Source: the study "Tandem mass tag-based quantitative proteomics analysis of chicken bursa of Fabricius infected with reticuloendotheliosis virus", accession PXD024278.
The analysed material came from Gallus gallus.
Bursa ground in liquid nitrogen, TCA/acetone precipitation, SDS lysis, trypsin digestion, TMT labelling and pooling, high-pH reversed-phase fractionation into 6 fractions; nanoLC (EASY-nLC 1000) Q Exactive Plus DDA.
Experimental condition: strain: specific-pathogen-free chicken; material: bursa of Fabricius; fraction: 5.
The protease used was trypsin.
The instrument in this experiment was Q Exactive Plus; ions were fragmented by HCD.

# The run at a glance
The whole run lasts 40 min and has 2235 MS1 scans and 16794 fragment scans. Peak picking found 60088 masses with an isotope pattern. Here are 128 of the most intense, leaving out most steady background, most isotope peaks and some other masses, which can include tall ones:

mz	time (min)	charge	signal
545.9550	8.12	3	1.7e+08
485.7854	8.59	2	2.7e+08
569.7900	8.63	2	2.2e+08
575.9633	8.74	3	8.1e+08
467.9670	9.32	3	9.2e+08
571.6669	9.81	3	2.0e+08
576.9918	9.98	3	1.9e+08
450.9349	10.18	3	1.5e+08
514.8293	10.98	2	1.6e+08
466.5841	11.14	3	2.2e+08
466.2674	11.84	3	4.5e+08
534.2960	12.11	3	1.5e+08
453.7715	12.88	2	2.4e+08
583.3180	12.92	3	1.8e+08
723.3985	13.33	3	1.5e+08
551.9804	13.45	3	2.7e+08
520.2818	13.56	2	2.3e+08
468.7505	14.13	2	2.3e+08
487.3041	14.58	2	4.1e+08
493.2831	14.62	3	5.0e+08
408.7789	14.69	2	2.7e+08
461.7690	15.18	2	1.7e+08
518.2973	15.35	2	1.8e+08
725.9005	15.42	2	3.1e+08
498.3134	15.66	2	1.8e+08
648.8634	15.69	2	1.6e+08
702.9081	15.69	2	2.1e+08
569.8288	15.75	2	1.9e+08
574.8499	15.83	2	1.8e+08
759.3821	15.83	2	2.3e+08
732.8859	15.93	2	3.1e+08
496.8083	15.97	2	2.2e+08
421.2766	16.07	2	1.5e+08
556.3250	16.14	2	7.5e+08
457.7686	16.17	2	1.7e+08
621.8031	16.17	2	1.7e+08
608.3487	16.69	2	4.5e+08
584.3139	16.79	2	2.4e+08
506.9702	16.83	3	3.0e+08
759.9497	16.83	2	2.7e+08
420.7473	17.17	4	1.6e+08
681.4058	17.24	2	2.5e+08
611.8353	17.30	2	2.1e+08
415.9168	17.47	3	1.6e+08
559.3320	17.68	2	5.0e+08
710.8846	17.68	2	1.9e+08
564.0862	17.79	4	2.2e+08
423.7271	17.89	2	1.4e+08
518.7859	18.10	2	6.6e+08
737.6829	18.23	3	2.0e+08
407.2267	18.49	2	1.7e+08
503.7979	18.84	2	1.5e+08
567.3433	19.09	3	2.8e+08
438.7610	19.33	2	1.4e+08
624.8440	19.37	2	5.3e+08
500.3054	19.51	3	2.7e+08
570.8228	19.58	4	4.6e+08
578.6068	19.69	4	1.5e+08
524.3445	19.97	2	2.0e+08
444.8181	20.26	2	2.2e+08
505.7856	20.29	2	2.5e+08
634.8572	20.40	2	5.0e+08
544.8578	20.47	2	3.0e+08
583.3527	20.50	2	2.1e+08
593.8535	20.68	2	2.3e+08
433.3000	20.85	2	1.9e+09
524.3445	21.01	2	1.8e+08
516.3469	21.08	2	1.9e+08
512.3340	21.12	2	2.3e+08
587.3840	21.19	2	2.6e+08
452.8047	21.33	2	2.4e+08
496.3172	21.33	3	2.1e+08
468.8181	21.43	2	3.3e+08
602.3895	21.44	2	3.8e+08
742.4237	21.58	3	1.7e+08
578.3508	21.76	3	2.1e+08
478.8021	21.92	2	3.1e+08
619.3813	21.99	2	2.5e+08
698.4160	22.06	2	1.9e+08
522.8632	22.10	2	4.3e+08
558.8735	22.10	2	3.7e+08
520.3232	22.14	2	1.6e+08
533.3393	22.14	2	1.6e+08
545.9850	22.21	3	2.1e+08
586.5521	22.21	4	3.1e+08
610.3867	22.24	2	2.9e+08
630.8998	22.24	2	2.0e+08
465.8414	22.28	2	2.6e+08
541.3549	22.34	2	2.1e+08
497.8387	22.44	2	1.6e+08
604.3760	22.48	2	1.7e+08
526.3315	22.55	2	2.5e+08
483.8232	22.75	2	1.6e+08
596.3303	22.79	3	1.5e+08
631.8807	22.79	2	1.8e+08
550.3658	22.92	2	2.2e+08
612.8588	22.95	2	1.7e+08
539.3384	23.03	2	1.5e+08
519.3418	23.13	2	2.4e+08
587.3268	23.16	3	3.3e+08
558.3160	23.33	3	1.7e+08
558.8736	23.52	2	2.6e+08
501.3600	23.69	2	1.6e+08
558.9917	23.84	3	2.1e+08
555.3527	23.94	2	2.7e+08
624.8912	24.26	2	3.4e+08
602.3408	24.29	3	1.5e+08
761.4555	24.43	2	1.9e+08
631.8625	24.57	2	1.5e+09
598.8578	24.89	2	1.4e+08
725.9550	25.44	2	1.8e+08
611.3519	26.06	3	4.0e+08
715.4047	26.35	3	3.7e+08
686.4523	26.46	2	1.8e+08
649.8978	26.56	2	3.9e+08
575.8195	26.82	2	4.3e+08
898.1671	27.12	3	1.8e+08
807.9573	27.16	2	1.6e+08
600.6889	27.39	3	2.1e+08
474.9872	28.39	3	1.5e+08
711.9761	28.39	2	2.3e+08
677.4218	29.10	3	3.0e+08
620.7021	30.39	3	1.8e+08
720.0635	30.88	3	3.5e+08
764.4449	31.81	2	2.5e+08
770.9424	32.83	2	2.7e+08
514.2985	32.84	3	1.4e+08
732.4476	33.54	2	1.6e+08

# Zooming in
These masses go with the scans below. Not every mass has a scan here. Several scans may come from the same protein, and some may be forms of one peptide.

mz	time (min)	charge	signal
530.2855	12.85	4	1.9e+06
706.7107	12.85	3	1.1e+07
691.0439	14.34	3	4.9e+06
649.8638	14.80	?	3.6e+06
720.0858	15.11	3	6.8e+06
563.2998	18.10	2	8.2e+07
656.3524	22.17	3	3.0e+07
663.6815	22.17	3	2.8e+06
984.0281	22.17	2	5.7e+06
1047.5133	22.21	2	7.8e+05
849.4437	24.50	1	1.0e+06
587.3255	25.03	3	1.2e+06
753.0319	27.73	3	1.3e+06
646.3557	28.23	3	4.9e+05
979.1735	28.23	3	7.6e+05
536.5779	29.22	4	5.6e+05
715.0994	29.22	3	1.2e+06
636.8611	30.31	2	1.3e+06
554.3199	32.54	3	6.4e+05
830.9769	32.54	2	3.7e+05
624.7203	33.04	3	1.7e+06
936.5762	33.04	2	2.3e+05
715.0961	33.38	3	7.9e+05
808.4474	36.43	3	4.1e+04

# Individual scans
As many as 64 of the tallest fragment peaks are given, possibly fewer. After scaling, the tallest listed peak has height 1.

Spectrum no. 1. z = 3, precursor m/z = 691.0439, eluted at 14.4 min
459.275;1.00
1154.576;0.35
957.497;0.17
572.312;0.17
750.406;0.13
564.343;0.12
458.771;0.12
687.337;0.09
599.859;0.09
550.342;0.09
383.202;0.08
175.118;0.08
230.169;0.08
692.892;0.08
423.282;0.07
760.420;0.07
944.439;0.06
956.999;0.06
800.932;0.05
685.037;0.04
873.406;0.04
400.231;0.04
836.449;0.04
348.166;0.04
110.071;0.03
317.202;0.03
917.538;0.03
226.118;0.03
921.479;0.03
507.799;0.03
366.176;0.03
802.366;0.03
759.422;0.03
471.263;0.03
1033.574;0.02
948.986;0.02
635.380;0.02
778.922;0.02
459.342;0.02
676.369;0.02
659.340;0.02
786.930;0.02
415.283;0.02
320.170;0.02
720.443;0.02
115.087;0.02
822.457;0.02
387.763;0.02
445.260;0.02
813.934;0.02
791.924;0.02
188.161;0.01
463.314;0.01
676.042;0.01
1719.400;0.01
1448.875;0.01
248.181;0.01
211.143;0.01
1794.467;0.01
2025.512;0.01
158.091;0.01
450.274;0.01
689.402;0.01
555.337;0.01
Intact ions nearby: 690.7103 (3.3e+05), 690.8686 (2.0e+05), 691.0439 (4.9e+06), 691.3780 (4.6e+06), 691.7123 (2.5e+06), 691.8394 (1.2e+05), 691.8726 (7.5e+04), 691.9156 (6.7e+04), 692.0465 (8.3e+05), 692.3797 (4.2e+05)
Fragment assignments: 175.118 is y1, 400.231 is y3, 471.263 is y4, 572.312 is y5, 687.337 is y6, 802.366 is y7, 873.406 is y8, 944.439 is y9, 1154.576 is y11, 813.934 is y13++, 317.202 is b1, 445.260 is b2, 917.538 is b4, 459.275 is b4++, 507.799 is b5++, 564.343 is b6++, 599.859 is b7++, 635.380 is b8++, 692.892 is b9++, 750.406 is b10++, 800.932 is b11++, 836.449 is b12++, 158.091 is y1-NH3, 383.202 is y3-NH3, 450.274 is b4-H2O++, 555.337 is b6-H2O++, 791.924 is b11-H2O++, 685.037 is precursor-H2O+++, 211.143 is internal PL, 226.118 is internal PQ, 230.169 is intact tag
Putative IDs:
1. [TMT6plex]-SQK[TMT6plex]DPLAADDTAPQR (0.99)

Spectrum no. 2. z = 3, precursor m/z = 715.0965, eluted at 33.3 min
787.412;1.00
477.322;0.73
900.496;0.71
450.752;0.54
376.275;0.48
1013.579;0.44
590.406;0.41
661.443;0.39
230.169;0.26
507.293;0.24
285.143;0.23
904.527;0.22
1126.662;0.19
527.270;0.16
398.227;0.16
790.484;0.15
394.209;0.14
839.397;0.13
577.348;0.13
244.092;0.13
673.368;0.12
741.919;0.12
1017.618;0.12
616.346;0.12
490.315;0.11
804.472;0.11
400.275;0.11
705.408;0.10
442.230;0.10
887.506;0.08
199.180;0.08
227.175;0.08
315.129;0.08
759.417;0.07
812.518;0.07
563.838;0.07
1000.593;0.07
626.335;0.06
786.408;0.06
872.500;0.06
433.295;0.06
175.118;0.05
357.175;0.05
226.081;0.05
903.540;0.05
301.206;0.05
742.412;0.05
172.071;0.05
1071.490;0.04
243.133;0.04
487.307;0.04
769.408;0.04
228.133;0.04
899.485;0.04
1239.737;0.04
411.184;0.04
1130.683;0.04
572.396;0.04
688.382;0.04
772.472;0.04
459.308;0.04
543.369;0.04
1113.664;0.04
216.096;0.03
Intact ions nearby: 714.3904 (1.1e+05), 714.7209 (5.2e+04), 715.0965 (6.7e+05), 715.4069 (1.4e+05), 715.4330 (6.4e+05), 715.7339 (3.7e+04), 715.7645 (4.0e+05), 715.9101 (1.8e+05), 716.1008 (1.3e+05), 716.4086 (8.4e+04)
Fragment assignments: 376.275 is y1, 477.322 is y2, 590.406 is y3, 661.443 is y4, 790.484 is y5, 904.527 is y6, 1017.618 is y7, 872.500 is y14++, 301.206 is b1, 400.275 is b2, 487.307 is b3, 616.346 is b4, 673.368 is b5, 787.412 is b6, 900.496 is b7, 1013.579 is b8, 1126.662 is b9, 1239.737 is b10, 572.396 is y3-H2O, 772.472 is y5-H2O, 887.506 is y6-NH3, 1000.593 is y7-NH3, 1113.664 is y8-NH3, 769.408 is b6-H2O, 459.308 is a3, 759.417 is a6, 172.071 is internal GN, 199.180 is internal LL-CO, 216.096 is internal NE-CO, 226.081 is internal NE-H2O, 227.175 is internal LL, 228.133 is internal NL, 244.092 is internal NE, 315.129 is internal NEA, 357.175 is internal LNE, 230.169 is intact tag
Putative IDs:
1. [TMT6plex]-AVSEGNLLLLNEALTK[TMT6plex] (0.99)

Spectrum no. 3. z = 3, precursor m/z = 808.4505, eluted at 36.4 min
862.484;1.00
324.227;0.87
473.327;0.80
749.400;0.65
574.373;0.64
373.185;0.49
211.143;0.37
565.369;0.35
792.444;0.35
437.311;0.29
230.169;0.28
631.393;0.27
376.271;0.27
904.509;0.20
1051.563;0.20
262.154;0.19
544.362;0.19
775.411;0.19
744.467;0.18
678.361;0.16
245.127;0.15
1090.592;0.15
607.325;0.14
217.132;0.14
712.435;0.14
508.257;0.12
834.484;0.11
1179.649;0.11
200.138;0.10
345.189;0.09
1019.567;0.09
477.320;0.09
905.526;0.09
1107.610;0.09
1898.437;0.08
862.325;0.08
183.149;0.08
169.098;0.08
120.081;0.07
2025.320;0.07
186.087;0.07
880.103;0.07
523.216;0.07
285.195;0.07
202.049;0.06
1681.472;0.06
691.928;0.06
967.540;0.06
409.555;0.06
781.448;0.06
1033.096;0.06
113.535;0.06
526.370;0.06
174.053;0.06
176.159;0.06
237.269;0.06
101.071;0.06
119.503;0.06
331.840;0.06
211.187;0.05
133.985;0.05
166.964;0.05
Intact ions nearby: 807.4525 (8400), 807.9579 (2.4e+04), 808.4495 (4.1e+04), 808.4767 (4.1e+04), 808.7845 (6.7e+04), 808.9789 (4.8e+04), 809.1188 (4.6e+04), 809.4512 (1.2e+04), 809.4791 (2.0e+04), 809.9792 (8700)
Fragment assignments: 376.271 is y1, 477.320 is y2, 574.373 is y3, 792.444 is y4, 905.526 is y5, 1019.567 is y6, 1090.592 is y7, 508.257 is b2, 607.325 is b3, 678.361 is b4, 749.400 is b5, 862.484 is b6, 775.411 is y4-NH3, 834.484 is a6, 373.185 is internal PFQ, 101.071 is imm. Q, 120.081 is imm. F, 230.169 is intact tag
Putative IDs:
1. [TMT6plex]-DYVAALPFQVANIW[Dioxidation]PTK[TMT6plex] (0.90)

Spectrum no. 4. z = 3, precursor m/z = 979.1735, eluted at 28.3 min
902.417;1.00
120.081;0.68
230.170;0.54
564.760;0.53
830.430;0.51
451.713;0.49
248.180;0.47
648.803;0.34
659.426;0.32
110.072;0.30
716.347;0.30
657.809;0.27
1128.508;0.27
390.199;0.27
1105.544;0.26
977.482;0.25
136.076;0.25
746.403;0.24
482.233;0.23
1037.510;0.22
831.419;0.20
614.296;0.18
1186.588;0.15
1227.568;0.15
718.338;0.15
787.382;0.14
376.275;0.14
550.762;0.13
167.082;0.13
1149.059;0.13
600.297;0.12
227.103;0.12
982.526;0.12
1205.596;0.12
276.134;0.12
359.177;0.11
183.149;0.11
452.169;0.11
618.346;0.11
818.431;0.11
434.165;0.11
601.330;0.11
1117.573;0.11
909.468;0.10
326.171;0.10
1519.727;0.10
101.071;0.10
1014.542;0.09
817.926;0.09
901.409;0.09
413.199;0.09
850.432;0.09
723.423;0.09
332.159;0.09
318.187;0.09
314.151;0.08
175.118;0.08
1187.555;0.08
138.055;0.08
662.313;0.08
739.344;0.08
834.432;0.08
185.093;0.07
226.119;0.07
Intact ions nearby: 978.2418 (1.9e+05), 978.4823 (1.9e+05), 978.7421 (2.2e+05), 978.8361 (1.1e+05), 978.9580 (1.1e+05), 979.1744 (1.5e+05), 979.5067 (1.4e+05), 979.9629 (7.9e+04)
Fragment assignments: 175.118 is y1, 482.233 is y4, 1186.588 is y10, 662.313 is y11++, 1519.727 is y13, 618.346 is b3, 746.403 is b4, 909.468 is b5, 1037.510 is b6, 1205.596 is b8, 601.330 is b3-NH3, 1117.573 is b7-NH3, 101.071 is imm. Q, 110.072 is imm. H, 136.076 is imm. Y, 230.170 is intact tag
Putative IDs:
1. [TMT6plex]-YPQQYQPAPLPVHYELLADGYSR at M+1 (0.80)
2. another sequence or form (0.20)

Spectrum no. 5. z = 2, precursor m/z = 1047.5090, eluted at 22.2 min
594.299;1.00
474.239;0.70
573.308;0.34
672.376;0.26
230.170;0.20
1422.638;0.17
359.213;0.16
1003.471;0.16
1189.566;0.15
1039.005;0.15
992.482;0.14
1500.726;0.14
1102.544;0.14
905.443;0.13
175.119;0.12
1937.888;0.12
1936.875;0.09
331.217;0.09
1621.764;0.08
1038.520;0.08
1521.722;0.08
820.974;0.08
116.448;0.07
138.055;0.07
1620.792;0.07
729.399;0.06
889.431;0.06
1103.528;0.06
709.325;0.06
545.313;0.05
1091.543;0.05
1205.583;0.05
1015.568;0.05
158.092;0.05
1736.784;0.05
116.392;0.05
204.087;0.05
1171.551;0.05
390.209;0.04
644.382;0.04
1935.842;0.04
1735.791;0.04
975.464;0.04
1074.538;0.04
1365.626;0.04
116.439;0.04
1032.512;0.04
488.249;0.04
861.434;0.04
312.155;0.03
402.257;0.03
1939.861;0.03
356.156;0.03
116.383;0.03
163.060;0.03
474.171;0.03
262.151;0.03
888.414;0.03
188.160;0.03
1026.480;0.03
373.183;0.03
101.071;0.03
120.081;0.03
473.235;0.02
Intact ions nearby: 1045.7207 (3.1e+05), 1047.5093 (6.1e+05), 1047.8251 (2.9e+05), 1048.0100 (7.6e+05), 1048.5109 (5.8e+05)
Fragment assignments: 175.119 is y1, 262.151 is y2, 390.209 is y3, 594.299 is y5, 709.325 is y6, 905.443 is y8, 992.482 is y9, 1091.543 is y10, 1205.583 is y11, 1365.626 is y12, 1422.638 is y13, 1521.722 is y14, 1620.792 is y15, 1735.791 is y16, 359.213 is b1, 474.239 is b2, 573.308 is b3, 672.376 is b4, 729.399 is b5, 889.431 is b6, 1003.471 is b7, 1102.544 is b8, 1189.566 is b9, 1500.726 is b12, 158.092 is y1-NH3, 373.183 is y3-NH3, 888.414 is y8-NH3, 975.464 is y9-NH3, 1074.538 is y10-NH3, 1171.551 is b9-H2O, 331.217 is a1, 545.313 is a3, 644.382 is a4, 861.434 is a6, 1038.520 is precursor-H2O++, 1039.005 is precursor-NH3++, 312.155 is internal PVD, 101.071 is imm. Q, 120.081 is imm. F, 230.170 is intact tag, 1736.784 is y16 13C
Putative IDs:
1. [TMT6plex]-EDVVGC[Carbamidomethyl]NVSPVDGFQSR (0.99)

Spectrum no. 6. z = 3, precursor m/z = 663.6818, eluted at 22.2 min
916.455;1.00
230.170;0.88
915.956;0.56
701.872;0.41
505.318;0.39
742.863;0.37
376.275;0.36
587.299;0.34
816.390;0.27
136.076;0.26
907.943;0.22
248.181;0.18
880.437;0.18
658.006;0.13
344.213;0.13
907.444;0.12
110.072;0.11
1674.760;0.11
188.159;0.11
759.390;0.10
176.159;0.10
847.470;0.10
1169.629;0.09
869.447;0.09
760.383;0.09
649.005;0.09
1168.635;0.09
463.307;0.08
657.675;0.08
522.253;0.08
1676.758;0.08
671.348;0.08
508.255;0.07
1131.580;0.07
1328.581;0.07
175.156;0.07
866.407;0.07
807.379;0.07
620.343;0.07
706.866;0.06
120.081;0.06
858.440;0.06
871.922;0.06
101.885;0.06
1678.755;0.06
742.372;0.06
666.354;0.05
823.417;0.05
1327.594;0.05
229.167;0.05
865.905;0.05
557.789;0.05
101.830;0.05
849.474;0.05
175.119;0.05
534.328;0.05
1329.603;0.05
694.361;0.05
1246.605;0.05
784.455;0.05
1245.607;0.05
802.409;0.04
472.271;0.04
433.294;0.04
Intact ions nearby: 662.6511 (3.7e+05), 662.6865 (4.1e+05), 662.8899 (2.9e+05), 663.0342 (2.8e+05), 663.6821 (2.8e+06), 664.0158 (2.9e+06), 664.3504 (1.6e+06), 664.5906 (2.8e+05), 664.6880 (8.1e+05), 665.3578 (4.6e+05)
Fragment assignments: 376.275 is y1, 505.318 is y2, 869.447 is y6, 1131.580 is y8, 666.354 is y10++, 701.872 is y11++, 823.417 is y13++, 344.213 is b1, 472.271 is b2, 587.299 is b3, 759.390 is b5, 557.789 is y8-NH3++, 657.675 is precursor-H2O+++, 658.006 is precursor-NH3+++, 136.076 is imm. Y, 230.170 is intact tag
Putative IDs:
1. [TMT6plex]-NQDATVYVGGLDEK[TMT6plex] and a sodium ion in place of a proton (+21.982 Da), position not fixed by the fragments (0.90)

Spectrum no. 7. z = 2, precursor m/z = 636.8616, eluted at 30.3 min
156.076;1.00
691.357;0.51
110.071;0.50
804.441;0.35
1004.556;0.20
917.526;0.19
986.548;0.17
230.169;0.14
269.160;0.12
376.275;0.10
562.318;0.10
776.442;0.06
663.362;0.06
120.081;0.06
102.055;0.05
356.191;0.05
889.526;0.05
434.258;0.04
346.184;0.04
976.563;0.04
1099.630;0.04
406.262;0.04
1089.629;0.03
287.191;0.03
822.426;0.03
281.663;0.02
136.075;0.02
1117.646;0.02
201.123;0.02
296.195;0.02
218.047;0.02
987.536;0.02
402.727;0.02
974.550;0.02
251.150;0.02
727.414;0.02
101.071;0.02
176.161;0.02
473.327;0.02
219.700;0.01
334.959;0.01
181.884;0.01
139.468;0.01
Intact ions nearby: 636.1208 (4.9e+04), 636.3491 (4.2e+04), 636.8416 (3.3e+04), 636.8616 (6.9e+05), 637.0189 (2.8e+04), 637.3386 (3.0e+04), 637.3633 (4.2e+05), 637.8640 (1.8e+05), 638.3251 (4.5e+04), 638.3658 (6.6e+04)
Fragment assignments: 156.076 is y1, 269.160 is y2, 356.191 is y3, 287.191 is b1, 434.258 is b2, 562.318 is b3, 691.357 is b4, 804.441 is b5, 917.526 is b6, 1004.556 is b7, 1117.646 is b8, 251.150 is y2-H2O, 822.426 is y7-NH3, 987.536 is b7-NH3, 1099.630 is b8-H2O, 406.262 is a2, 663.362 is a4, 776.442 is a5, 889.526 is a6, 976.563 is a7, 201.123 is internal LS, 101.071 is imm. Q, 102.055 is imm. E, 110.071 is imm. H, 120.081 is imm. F, 230.169 is intact tag
Putative IDs:
1. [TMT6plex]-GFQELLSLH (0.99)

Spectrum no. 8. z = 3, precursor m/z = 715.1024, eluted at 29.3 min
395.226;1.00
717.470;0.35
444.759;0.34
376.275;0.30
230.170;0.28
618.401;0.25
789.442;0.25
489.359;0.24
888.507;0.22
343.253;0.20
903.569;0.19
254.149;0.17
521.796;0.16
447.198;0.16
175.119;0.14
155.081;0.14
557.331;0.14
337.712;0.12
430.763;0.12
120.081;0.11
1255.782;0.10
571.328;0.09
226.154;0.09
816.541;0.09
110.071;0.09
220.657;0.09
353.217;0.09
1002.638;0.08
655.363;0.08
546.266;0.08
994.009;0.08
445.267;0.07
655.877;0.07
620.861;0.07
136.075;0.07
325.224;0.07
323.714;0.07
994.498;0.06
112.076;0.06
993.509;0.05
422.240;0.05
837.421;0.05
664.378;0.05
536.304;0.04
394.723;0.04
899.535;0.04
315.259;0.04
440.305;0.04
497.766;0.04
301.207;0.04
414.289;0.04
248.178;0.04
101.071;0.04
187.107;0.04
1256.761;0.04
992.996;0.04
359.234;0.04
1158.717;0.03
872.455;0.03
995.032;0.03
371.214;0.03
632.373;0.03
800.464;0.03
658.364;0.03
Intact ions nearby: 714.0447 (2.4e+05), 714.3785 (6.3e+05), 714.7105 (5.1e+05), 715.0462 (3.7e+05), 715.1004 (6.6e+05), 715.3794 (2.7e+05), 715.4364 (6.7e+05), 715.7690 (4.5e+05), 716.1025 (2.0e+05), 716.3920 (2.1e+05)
Fragment assignments: 376.275 is y1, 489.359 is y2, 618.401 is y3, 717.470 is y4, 359.234 is y4++, 816.541 is y5, 903.569 is y6, 1002.638 is y7, 1158.717 is y9, 1255.782 is y10, 343.253 is b1, 440.305 is b2, 337.712 is b4++, 789.442 is b5, 395.226 is b5++, 888.507 is b6, 444.759 is b6++, 521.796 is b8++, 571.328 is b9++, 620.861 is b10++, 664.378 is b11++, 315.259 is a1, 155.081 is internal PG, 187.107 is internal VS, 254.149 is internal VPG, 353.217 is internal VPGV, 447.198 is internal PPHD, 546.266 is internal PPHDV, 110.071 is imm. H, 230.170 is intact tag
Putative IDs:
1. [TMT6plex]-LPPHDVPGVVSVVELK[TMT6plex] (0.99)

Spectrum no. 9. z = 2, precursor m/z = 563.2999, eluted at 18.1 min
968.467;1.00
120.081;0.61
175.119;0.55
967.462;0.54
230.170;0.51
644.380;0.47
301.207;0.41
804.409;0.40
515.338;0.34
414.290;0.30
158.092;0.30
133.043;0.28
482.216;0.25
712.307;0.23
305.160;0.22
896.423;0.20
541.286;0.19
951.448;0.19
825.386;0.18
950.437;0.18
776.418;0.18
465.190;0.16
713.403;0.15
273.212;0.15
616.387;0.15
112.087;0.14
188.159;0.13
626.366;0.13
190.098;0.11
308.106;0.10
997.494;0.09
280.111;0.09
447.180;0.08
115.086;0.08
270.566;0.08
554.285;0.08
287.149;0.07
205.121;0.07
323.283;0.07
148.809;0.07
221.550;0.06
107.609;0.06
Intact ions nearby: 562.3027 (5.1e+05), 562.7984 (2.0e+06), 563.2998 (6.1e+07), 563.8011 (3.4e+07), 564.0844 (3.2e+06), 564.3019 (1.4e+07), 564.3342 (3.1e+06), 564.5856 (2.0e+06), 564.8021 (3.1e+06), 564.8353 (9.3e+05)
Fragment assignments: 175.119 is y1, 482.216 is y3, 712.307 is y5, 825.386 is y6, 301.207 is b1, 414.290 is b2, 515.338 is b3, 644.380 is b4, 804.409 is b5, 158.092 is y1-NH3, 305.160 is y2-NH3, 465.190 is y3-NH3, 626.366 is b4-H2O, 273.212 is a1, 616.387 is a4, 776.418 is a5, 280.111 is internal C[Carbamidomethyl]F-CO, 308.106 is internal C[Carbamidomethyl]F, 112.087 is imm. R-NH3, 120.081 is imm. F, 133.043 is imm. C(cam), 230.170 is intact tag
Putative IDs:
1. [TMT6plex]-ALTEC[Carbamidomethyl]FR (0.99)

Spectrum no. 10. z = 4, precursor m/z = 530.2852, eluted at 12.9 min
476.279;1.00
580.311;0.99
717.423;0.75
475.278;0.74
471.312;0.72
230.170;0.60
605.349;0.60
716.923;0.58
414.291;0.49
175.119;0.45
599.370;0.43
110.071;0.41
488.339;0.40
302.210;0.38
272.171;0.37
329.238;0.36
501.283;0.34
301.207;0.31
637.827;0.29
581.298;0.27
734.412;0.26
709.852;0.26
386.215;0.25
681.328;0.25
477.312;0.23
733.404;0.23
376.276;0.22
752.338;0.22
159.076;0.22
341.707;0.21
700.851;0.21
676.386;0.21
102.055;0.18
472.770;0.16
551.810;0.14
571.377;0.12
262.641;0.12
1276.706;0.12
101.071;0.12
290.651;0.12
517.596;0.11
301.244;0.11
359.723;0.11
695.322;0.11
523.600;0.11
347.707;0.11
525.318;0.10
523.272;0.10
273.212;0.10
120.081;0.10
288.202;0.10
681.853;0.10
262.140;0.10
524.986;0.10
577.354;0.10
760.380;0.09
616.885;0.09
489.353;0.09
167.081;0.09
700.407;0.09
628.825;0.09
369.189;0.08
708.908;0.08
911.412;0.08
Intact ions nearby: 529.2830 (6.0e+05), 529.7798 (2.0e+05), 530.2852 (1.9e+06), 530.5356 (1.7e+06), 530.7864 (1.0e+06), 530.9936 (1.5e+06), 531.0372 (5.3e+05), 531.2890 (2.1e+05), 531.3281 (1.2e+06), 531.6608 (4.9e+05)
Fragment assignments: 175.119 is y1, 302.210 is y3++, 359.723 is y4++, 472.770 is y6++, 501.283 is y7++, 580.311 is y9++, 637.827 is y10++, 709.852 is y12++, 760.380 is y13++, 301.207 is b1, 414.291 is b2, 471.312 is b3, 599.370 is b4, 628.825 is y10-H2O++, 700.851 is y12-H2O++, 273.212 is a1, 571.377 is a4, 101.071 is imm. Q, 102.055 is imm. E, 230.170 is intact tag
Putative IDs:
1. [TMT6plex]-ALGQTGSDTGGPEDAK[TMT6plex]R (0.99)

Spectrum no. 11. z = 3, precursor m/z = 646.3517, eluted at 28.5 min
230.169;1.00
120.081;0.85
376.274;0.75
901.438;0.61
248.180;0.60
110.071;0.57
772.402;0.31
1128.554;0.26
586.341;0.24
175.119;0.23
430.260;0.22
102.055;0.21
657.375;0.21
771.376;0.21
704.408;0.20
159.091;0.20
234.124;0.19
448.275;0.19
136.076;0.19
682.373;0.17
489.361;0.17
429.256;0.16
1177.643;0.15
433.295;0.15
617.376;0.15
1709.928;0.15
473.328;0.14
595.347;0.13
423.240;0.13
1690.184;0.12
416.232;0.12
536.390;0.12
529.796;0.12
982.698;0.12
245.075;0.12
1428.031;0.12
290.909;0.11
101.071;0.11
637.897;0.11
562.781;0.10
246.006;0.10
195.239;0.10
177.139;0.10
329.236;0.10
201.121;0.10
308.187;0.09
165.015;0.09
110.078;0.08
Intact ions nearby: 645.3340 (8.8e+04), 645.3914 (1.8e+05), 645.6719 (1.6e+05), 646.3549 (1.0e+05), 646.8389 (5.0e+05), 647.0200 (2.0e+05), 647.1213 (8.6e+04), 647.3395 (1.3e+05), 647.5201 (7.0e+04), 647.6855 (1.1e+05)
Fragment assignments: no assignments
Putative IDs: unidentified

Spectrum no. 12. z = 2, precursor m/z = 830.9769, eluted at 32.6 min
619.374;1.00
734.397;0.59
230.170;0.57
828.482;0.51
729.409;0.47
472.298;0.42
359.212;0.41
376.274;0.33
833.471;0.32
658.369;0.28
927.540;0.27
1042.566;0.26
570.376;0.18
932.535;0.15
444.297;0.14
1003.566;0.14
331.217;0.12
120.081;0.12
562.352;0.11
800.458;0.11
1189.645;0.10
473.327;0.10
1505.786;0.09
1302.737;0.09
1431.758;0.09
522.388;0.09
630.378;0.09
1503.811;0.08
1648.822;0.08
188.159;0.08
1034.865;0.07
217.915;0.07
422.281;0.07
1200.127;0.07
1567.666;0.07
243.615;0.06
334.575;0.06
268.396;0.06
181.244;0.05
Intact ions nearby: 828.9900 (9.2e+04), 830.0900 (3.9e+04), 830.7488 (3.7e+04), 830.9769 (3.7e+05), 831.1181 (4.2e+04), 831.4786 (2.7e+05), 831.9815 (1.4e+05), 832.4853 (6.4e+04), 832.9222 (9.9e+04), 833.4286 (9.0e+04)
Fragment assignments: 376.274 is y1, 562.352 is y2, 619.374 is y3, 734.397 is y4, 833.471 is y5, 932.535 is y6, 1003.566 is y7, 1189.645 is y8, 1302.737 is y9, 359.212 is b1, 472.298 is b2, 658.369 is b3, 729.409 is b4, 828.482 is b5, 927.540 is b6, 1042.566 is b7, 331.217 is a1, 444.297 is a2, 630.378 is a3, 230.170 is intact tag
Putative IDs:
1. [TMT6plex]-ELWAVVN[Deamidated]GWK[TMT6plex] (0.99)

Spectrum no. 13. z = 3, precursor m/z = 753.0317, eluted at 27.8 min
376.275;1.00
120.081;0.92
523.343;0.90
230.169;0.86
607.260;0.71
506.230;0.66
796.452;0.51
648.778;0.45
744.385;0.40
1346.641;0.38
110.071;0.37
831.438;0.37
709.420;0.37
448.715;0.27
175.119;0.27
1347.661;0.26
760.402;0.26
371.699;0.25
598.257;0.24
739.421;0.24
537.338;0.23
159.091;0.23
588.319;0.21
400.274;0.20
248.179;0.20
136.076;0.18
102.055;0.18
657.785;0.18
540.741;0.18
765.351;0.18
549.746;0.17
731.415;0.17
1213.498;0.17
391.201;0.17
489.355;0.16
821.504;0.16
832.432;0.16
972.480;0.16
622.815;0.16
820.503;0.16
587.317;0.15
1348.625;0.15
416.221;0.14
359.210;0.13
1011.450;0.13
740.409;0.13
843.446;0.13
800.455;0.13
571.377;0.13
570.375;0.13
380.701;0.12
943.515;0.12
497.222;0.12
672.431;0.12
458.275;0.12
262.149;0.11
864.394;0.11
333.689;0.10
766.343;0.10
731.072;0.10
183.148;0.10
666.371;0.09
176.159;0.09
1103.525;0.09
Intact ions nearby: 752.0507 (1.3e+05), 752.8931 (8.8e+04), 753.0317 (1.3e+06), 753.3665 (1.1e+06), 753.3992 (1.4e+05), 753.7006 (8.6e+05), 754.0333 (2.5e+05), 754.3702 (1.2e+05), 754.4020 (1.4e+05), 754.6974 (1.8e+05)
Fragment assignments: 376.275 is y1, 523.343 is y2, 709.420 is y3, 796.452 is y4, 943.515 is y5, 400.274 is b2, 537.338 is b3, 666.371 is b4, 333.689 is b4++, 391.201 is b5++, 448.715 is b6++, 1011.450 is b7, 506.230 is b7++, 549.746 is b8++, 1213.498 is b9, 607.260 is b9++, 657.785 is b10++, 497.222 is b7-H2O++, 540.741 is b8-H2O++, 598.257 is b9-H2O++, 648.778 is b10-H2O++, 102.055 is imm. E, 110.071 is imm. H, 120.081 is imm. F, 159.091 is imm. W, 230.169 is intact tag
Putative IDs:
1. [TMT6plex]-GIHEDDDSDTFSWFK[TMT6plex] (0.99)

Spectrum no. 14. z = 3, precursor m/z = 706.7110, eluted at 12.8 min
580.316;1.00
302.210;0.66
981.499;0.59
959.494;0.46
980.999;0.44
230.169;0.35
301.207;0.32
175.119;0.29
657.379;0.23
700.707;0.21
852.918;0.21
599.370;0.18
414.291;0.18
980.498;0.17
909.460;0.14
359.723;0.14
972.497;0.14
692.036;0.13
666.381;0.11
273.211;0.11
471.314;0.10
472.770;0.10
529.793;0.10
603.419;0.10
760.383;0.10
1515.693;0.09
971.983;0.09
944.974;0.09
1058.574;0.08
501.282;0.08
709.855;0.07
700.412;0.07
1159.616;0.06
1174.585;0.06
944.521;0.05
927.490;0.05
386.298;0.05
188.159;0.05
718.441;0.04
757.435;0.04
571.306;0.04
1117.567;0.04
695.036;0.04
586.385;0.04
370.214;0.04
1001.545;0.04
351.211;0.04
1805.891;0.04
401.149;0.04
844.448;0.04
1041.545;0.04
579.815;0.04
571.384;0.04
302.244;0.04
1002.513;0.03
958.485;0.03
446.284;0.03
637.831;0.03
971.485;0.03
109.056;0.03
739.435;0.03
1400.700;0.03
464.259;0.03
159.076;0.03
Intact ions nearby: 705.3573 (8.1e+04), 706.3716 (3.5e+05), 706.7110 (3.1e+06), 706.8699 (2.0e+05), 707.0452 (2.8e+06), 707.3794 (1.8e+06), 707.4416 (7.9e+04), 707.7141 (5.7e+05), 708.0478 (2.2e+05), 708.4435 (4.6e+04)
The same neutral mass as scan 10, at another charge and at about the same time. Recurring here: scan 10's y3++, y4++, y6++, y7++, y9++, y10++, y12++ and y13++.
Fragment assignments: 175.119 is y1, 603.419 is y3, 302.210 is y3++, 718.441 is y4, 359.723 is y4++, 472.770 is y6++, 1001.545 is y7, 501.282 is y7++, 1058.574 is y8, 529.793 is y8++, 1159.616 is y9, 580.316 is y9++, 637.831 is y10++, 709.855 is y12++, 760.383 is y13++, 852.918 is y15++, 909.460 is y16++, 301.207 is b1, 414.291 is b2, 471.314 is b3, 599.370 is b4, 700.412 is b5, 757.435 is b6, 959.494 is b8, 1117.567 is b10, 1174.585 is b11, 1400.700 is b13, 1515.693 is b14, 972.497 is b16++, 586.385 is y3-NH3, 351.211 is y4-NH3++, 464.259 is y6-NH3++, 1041.545 is y8-NH3, 571.306 is y9-H2O++, 739.435 is b6-H2O, 273.211 is a1, 386.298 is a2, 700.707 is precursor-H2O+++, 159.076 is internal TG, 230.169 is intact tag
Putative IDs:
1. [TMT6plex]-ALGQTGSDTGGPEDAK[TMT6plex]R (0.99)

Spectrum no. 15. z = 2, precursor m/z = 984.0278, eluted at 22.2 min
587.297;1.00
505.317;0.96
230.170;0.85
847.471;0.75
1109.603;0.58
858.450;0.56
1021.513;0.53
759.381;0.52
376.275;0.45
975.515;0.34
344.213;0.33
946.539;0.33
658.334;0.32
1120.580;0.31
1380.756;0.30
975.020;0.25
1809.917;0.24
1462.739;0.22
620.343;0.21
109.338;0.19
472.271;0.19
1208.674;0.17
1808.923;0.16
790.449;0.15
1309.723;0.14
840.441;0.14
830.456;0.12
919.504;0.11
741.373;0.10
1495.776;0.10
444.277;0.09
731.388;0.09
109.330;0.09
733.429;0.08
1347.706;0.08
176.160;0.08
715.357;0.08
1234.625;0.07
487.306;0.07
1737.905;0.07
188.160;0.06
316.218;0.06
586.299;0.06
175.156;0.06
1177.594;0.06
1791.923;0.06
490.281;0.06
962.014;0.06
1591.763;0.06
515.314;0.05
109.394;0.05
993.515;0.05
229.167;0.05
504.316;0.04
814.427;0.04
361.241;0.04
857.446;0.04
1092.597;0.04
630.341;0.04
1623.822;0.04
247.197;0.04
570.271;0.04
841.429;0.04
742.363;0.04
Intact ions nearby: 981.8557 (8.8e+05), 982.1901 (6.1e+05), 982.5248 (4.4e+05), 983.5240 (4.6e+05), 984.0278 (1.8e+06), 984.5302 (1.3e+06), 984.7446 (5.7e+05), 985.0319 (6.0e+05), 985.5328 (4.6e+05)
Relative to scan 6, the neutral mass is about 21.98 Da lighter. Recurring here: scan 6's b1, b2, b3, b5, y1 and y2. Moved by the same mass: scan 6's y6 to 847.471, y8 to 1109.603.
Fragment assignments: 376.275 is y1, 505.317 is y2, 620.343 is y3, 733.429 is y4, 790.449 is y5, 847.471 is y6, 946.539 is y7, 1109.603 is y8, 1208.674 is y9, 1309.723 is y10, 1380.756 is y11, 1495.776 is y12, 344.213 is b1, 472.271 is b2, 587.297 is b3, 658.334 is b4, 759.381 is b5, 858.450 is b6, 1021.513 is b7, 1120.580 is b8, 1177.594 is b9, 1234.625 is b10, 1347.706 is b11, 1462.739 is b12, 1591.763 is b13, 487.306 is y2-H2O, 570.271 is b3-NH3, 741.373 is b5-H2O, 742.363 is b5-NH3, 840.441 is b6-H2O, 841.429 is b6-NH3, 316.218 is a1, 444.277 is a2, 630.341 is a4, 731.388 is a5, 830.456 is a6, 993.515 is a7, 975.020 is precursor-H2O++, 975.515 is precursor-NH3++, 230.170 is intact tag
Putative IDs:
1. [TMT6plex]-NQDATVYVGGLDEK[TMT6plex] (0.99)

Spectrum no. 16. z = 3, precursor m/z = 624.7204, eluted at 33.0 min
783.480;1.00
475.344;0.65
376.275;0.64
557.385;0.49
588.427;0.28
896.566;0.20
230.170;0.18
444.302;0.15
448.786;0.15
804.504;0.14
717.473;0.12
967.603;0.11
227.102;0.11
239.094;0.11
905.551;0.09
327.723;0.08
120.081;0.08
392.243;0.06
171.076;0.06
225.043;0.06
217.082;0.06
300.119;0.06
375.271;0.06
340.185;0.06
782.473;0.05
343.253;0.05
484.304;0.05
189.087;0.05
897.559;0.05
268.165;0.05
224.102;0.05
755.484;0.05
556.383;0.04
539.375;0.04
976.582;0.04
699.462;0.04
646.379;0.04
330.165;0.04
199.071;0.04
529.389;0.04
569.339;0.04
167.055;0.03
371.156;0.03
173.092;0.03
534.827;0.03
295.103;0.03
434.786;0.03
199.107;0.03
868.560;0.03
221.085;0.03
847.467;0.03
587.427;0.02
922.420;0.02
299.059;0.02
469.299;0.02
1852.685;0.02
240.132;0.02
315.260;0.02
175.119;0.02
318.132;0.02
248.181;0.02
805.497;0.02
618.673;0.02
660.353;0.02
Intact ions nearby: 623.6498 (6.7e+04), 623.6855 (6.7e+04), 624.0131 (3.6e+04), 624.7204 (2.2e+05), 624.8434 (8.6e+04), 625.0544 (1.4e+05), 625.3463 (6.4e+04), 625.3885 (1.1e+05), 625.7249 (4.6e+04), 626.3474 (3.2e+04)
Fragment assignments: 376.275 is y1, 475.344 is y2, 588.427 is y3, 717.473 is y4, 804.504 is y5, 905.551 is y6, 976.582 is y7, 343.253 is b1, 444.302 is b2, 557.385 is b3, 783.480 is b5, 896.566 is b6, 967.603 is b7, 699.462 is y4-H2O, 539.375 is b3-H2O, 315.260 is a1, 529.389 is a3, 755.484 is a5, 171.076 is internal TS-H2O, 173.092 is internal AT, 189.087 is internal TS, 199.071 is internal SE-H2O, 199.107 is internal PE-CO, 217.082 is internal SE, 227.102 is internal PE, 330.165 is internal SEL, 340.185 is internal IPE, 230.170 is intact tag
Putative IDs:
1. [TMT6plex]-ITIPEIATSELVK[TMT6plex] (0.99)

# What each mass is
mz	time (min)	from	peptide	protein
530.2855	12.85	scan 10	[TMT6plex]-ALGQTGSDTGGPEDAK[TMT6plex]R	PM5
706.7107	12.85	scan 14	[TMT6plex]-ALGQTGSDTGGPEDAK[TMT6plex]R	PM5
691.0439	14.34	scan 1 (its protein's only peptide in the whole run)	[TMT6plex]-SQK[TMT6plex]DPLAADDTAPQR	LTV1 (rests on one peptide)
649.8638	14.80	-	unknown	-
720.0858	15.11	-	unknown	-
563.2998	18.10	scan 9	[TMT6plex]-ALTEC[Carbamidomethyl]FR	SRI
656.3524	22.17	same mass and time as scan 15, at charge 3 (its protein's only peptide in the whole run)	[TMT6plex]-NQDATVYVGGLDEK[TMT6plex]	SF3B4 (rests on one peptide)
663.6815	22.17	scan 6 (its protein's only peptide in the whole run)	[TMT6plex]-NQDATVYVGGLDEK[TMT6plex] and a sodium ion in place of a proton (+21.982 Da), position not fixed by the fragments	SF3B4 (rests on one peptide)
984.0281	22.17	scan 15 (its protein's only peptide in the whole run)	[TMT6plex]-NQDATVYVGGLDEK[TMT6plex]	SF3B4 (rests on one peptide)
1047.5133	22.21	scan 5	[TMT6plex]-EDVVGC[Carbamidomethyl]NVSPVDGFQSR	PM5
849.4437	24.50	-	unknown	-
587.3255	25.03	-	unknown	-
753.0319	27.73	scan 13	[TMT6plex]-GIHEDDDSDTFSWFK[TMT6plex]	KDM3A
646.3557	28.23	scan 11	unknown	-
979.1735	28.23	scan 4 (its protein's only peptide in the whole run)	[TMT6plex]-YPQQYQPAPLPVHYELLADGYSR at M+1 (uncertain)	RBM15B, if the peptide is right (rests on one peptide)
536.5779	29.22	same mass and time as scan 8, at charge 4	[TMT6plex]-LPPHDVPGVVSVVELK[TMT6plex]	NUP160
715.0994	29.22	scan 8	[TMT6plex]-LPPHDVPGVVSVVELK[TMT6plex]	NUP160
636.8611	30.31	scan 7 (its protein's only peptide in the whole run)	[TMT6plex]-GFQELLSLH	PARP1 (rests on one peptide)
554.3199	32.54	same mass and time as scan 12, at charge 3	[TMT6plex]-ELWAVVN[Deamidated]GWK[TMT6plex]	SRI
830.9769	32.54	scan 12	[TMT6plex]-ELWAVVN[Deamidated]GWK[TMT6plex]	SRI
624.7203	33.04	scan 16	[TMT6plex]-ITIPEIATSELVK[TMT6plex]	ANAPC1
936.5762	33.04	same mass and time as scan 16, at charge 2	[TMT6plex]-ITIPEIATSELVK[TMT6plex]	ANAPC1
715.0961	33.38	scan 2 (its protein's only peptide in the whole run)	[TMT6plex]-AVSEGNLLLLNEALTK[TMT6plex]	PCID2 (rests on one peptide)
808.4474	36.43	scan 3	[TMT6plex]-DYVAALPFQVANIW[Dioxidation]PTK[TMT6plex]	ANAPC1

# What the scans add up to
- Scans 3 and 16: 2 peptides of Anaphase-promoting complex subunit 1 (ANAPC1, A0A8V0ZB40). These scans cover residues 171-187 and 612-624 of its 1948 residues.
- Scans 5, 10 and 14: 2 peptides of Prealbumin-like fold domain-containing protein (PM5, A0A8V0ZFY8). These scans cover residues 233-249 and 1182-1198 of its 1208 residues.
- Scans 9 and 12: 2 peptides of Sorcin (SRI, A0A8V0XPG3). These scans cover residues 207-216 and 278-284 of its 308 residues.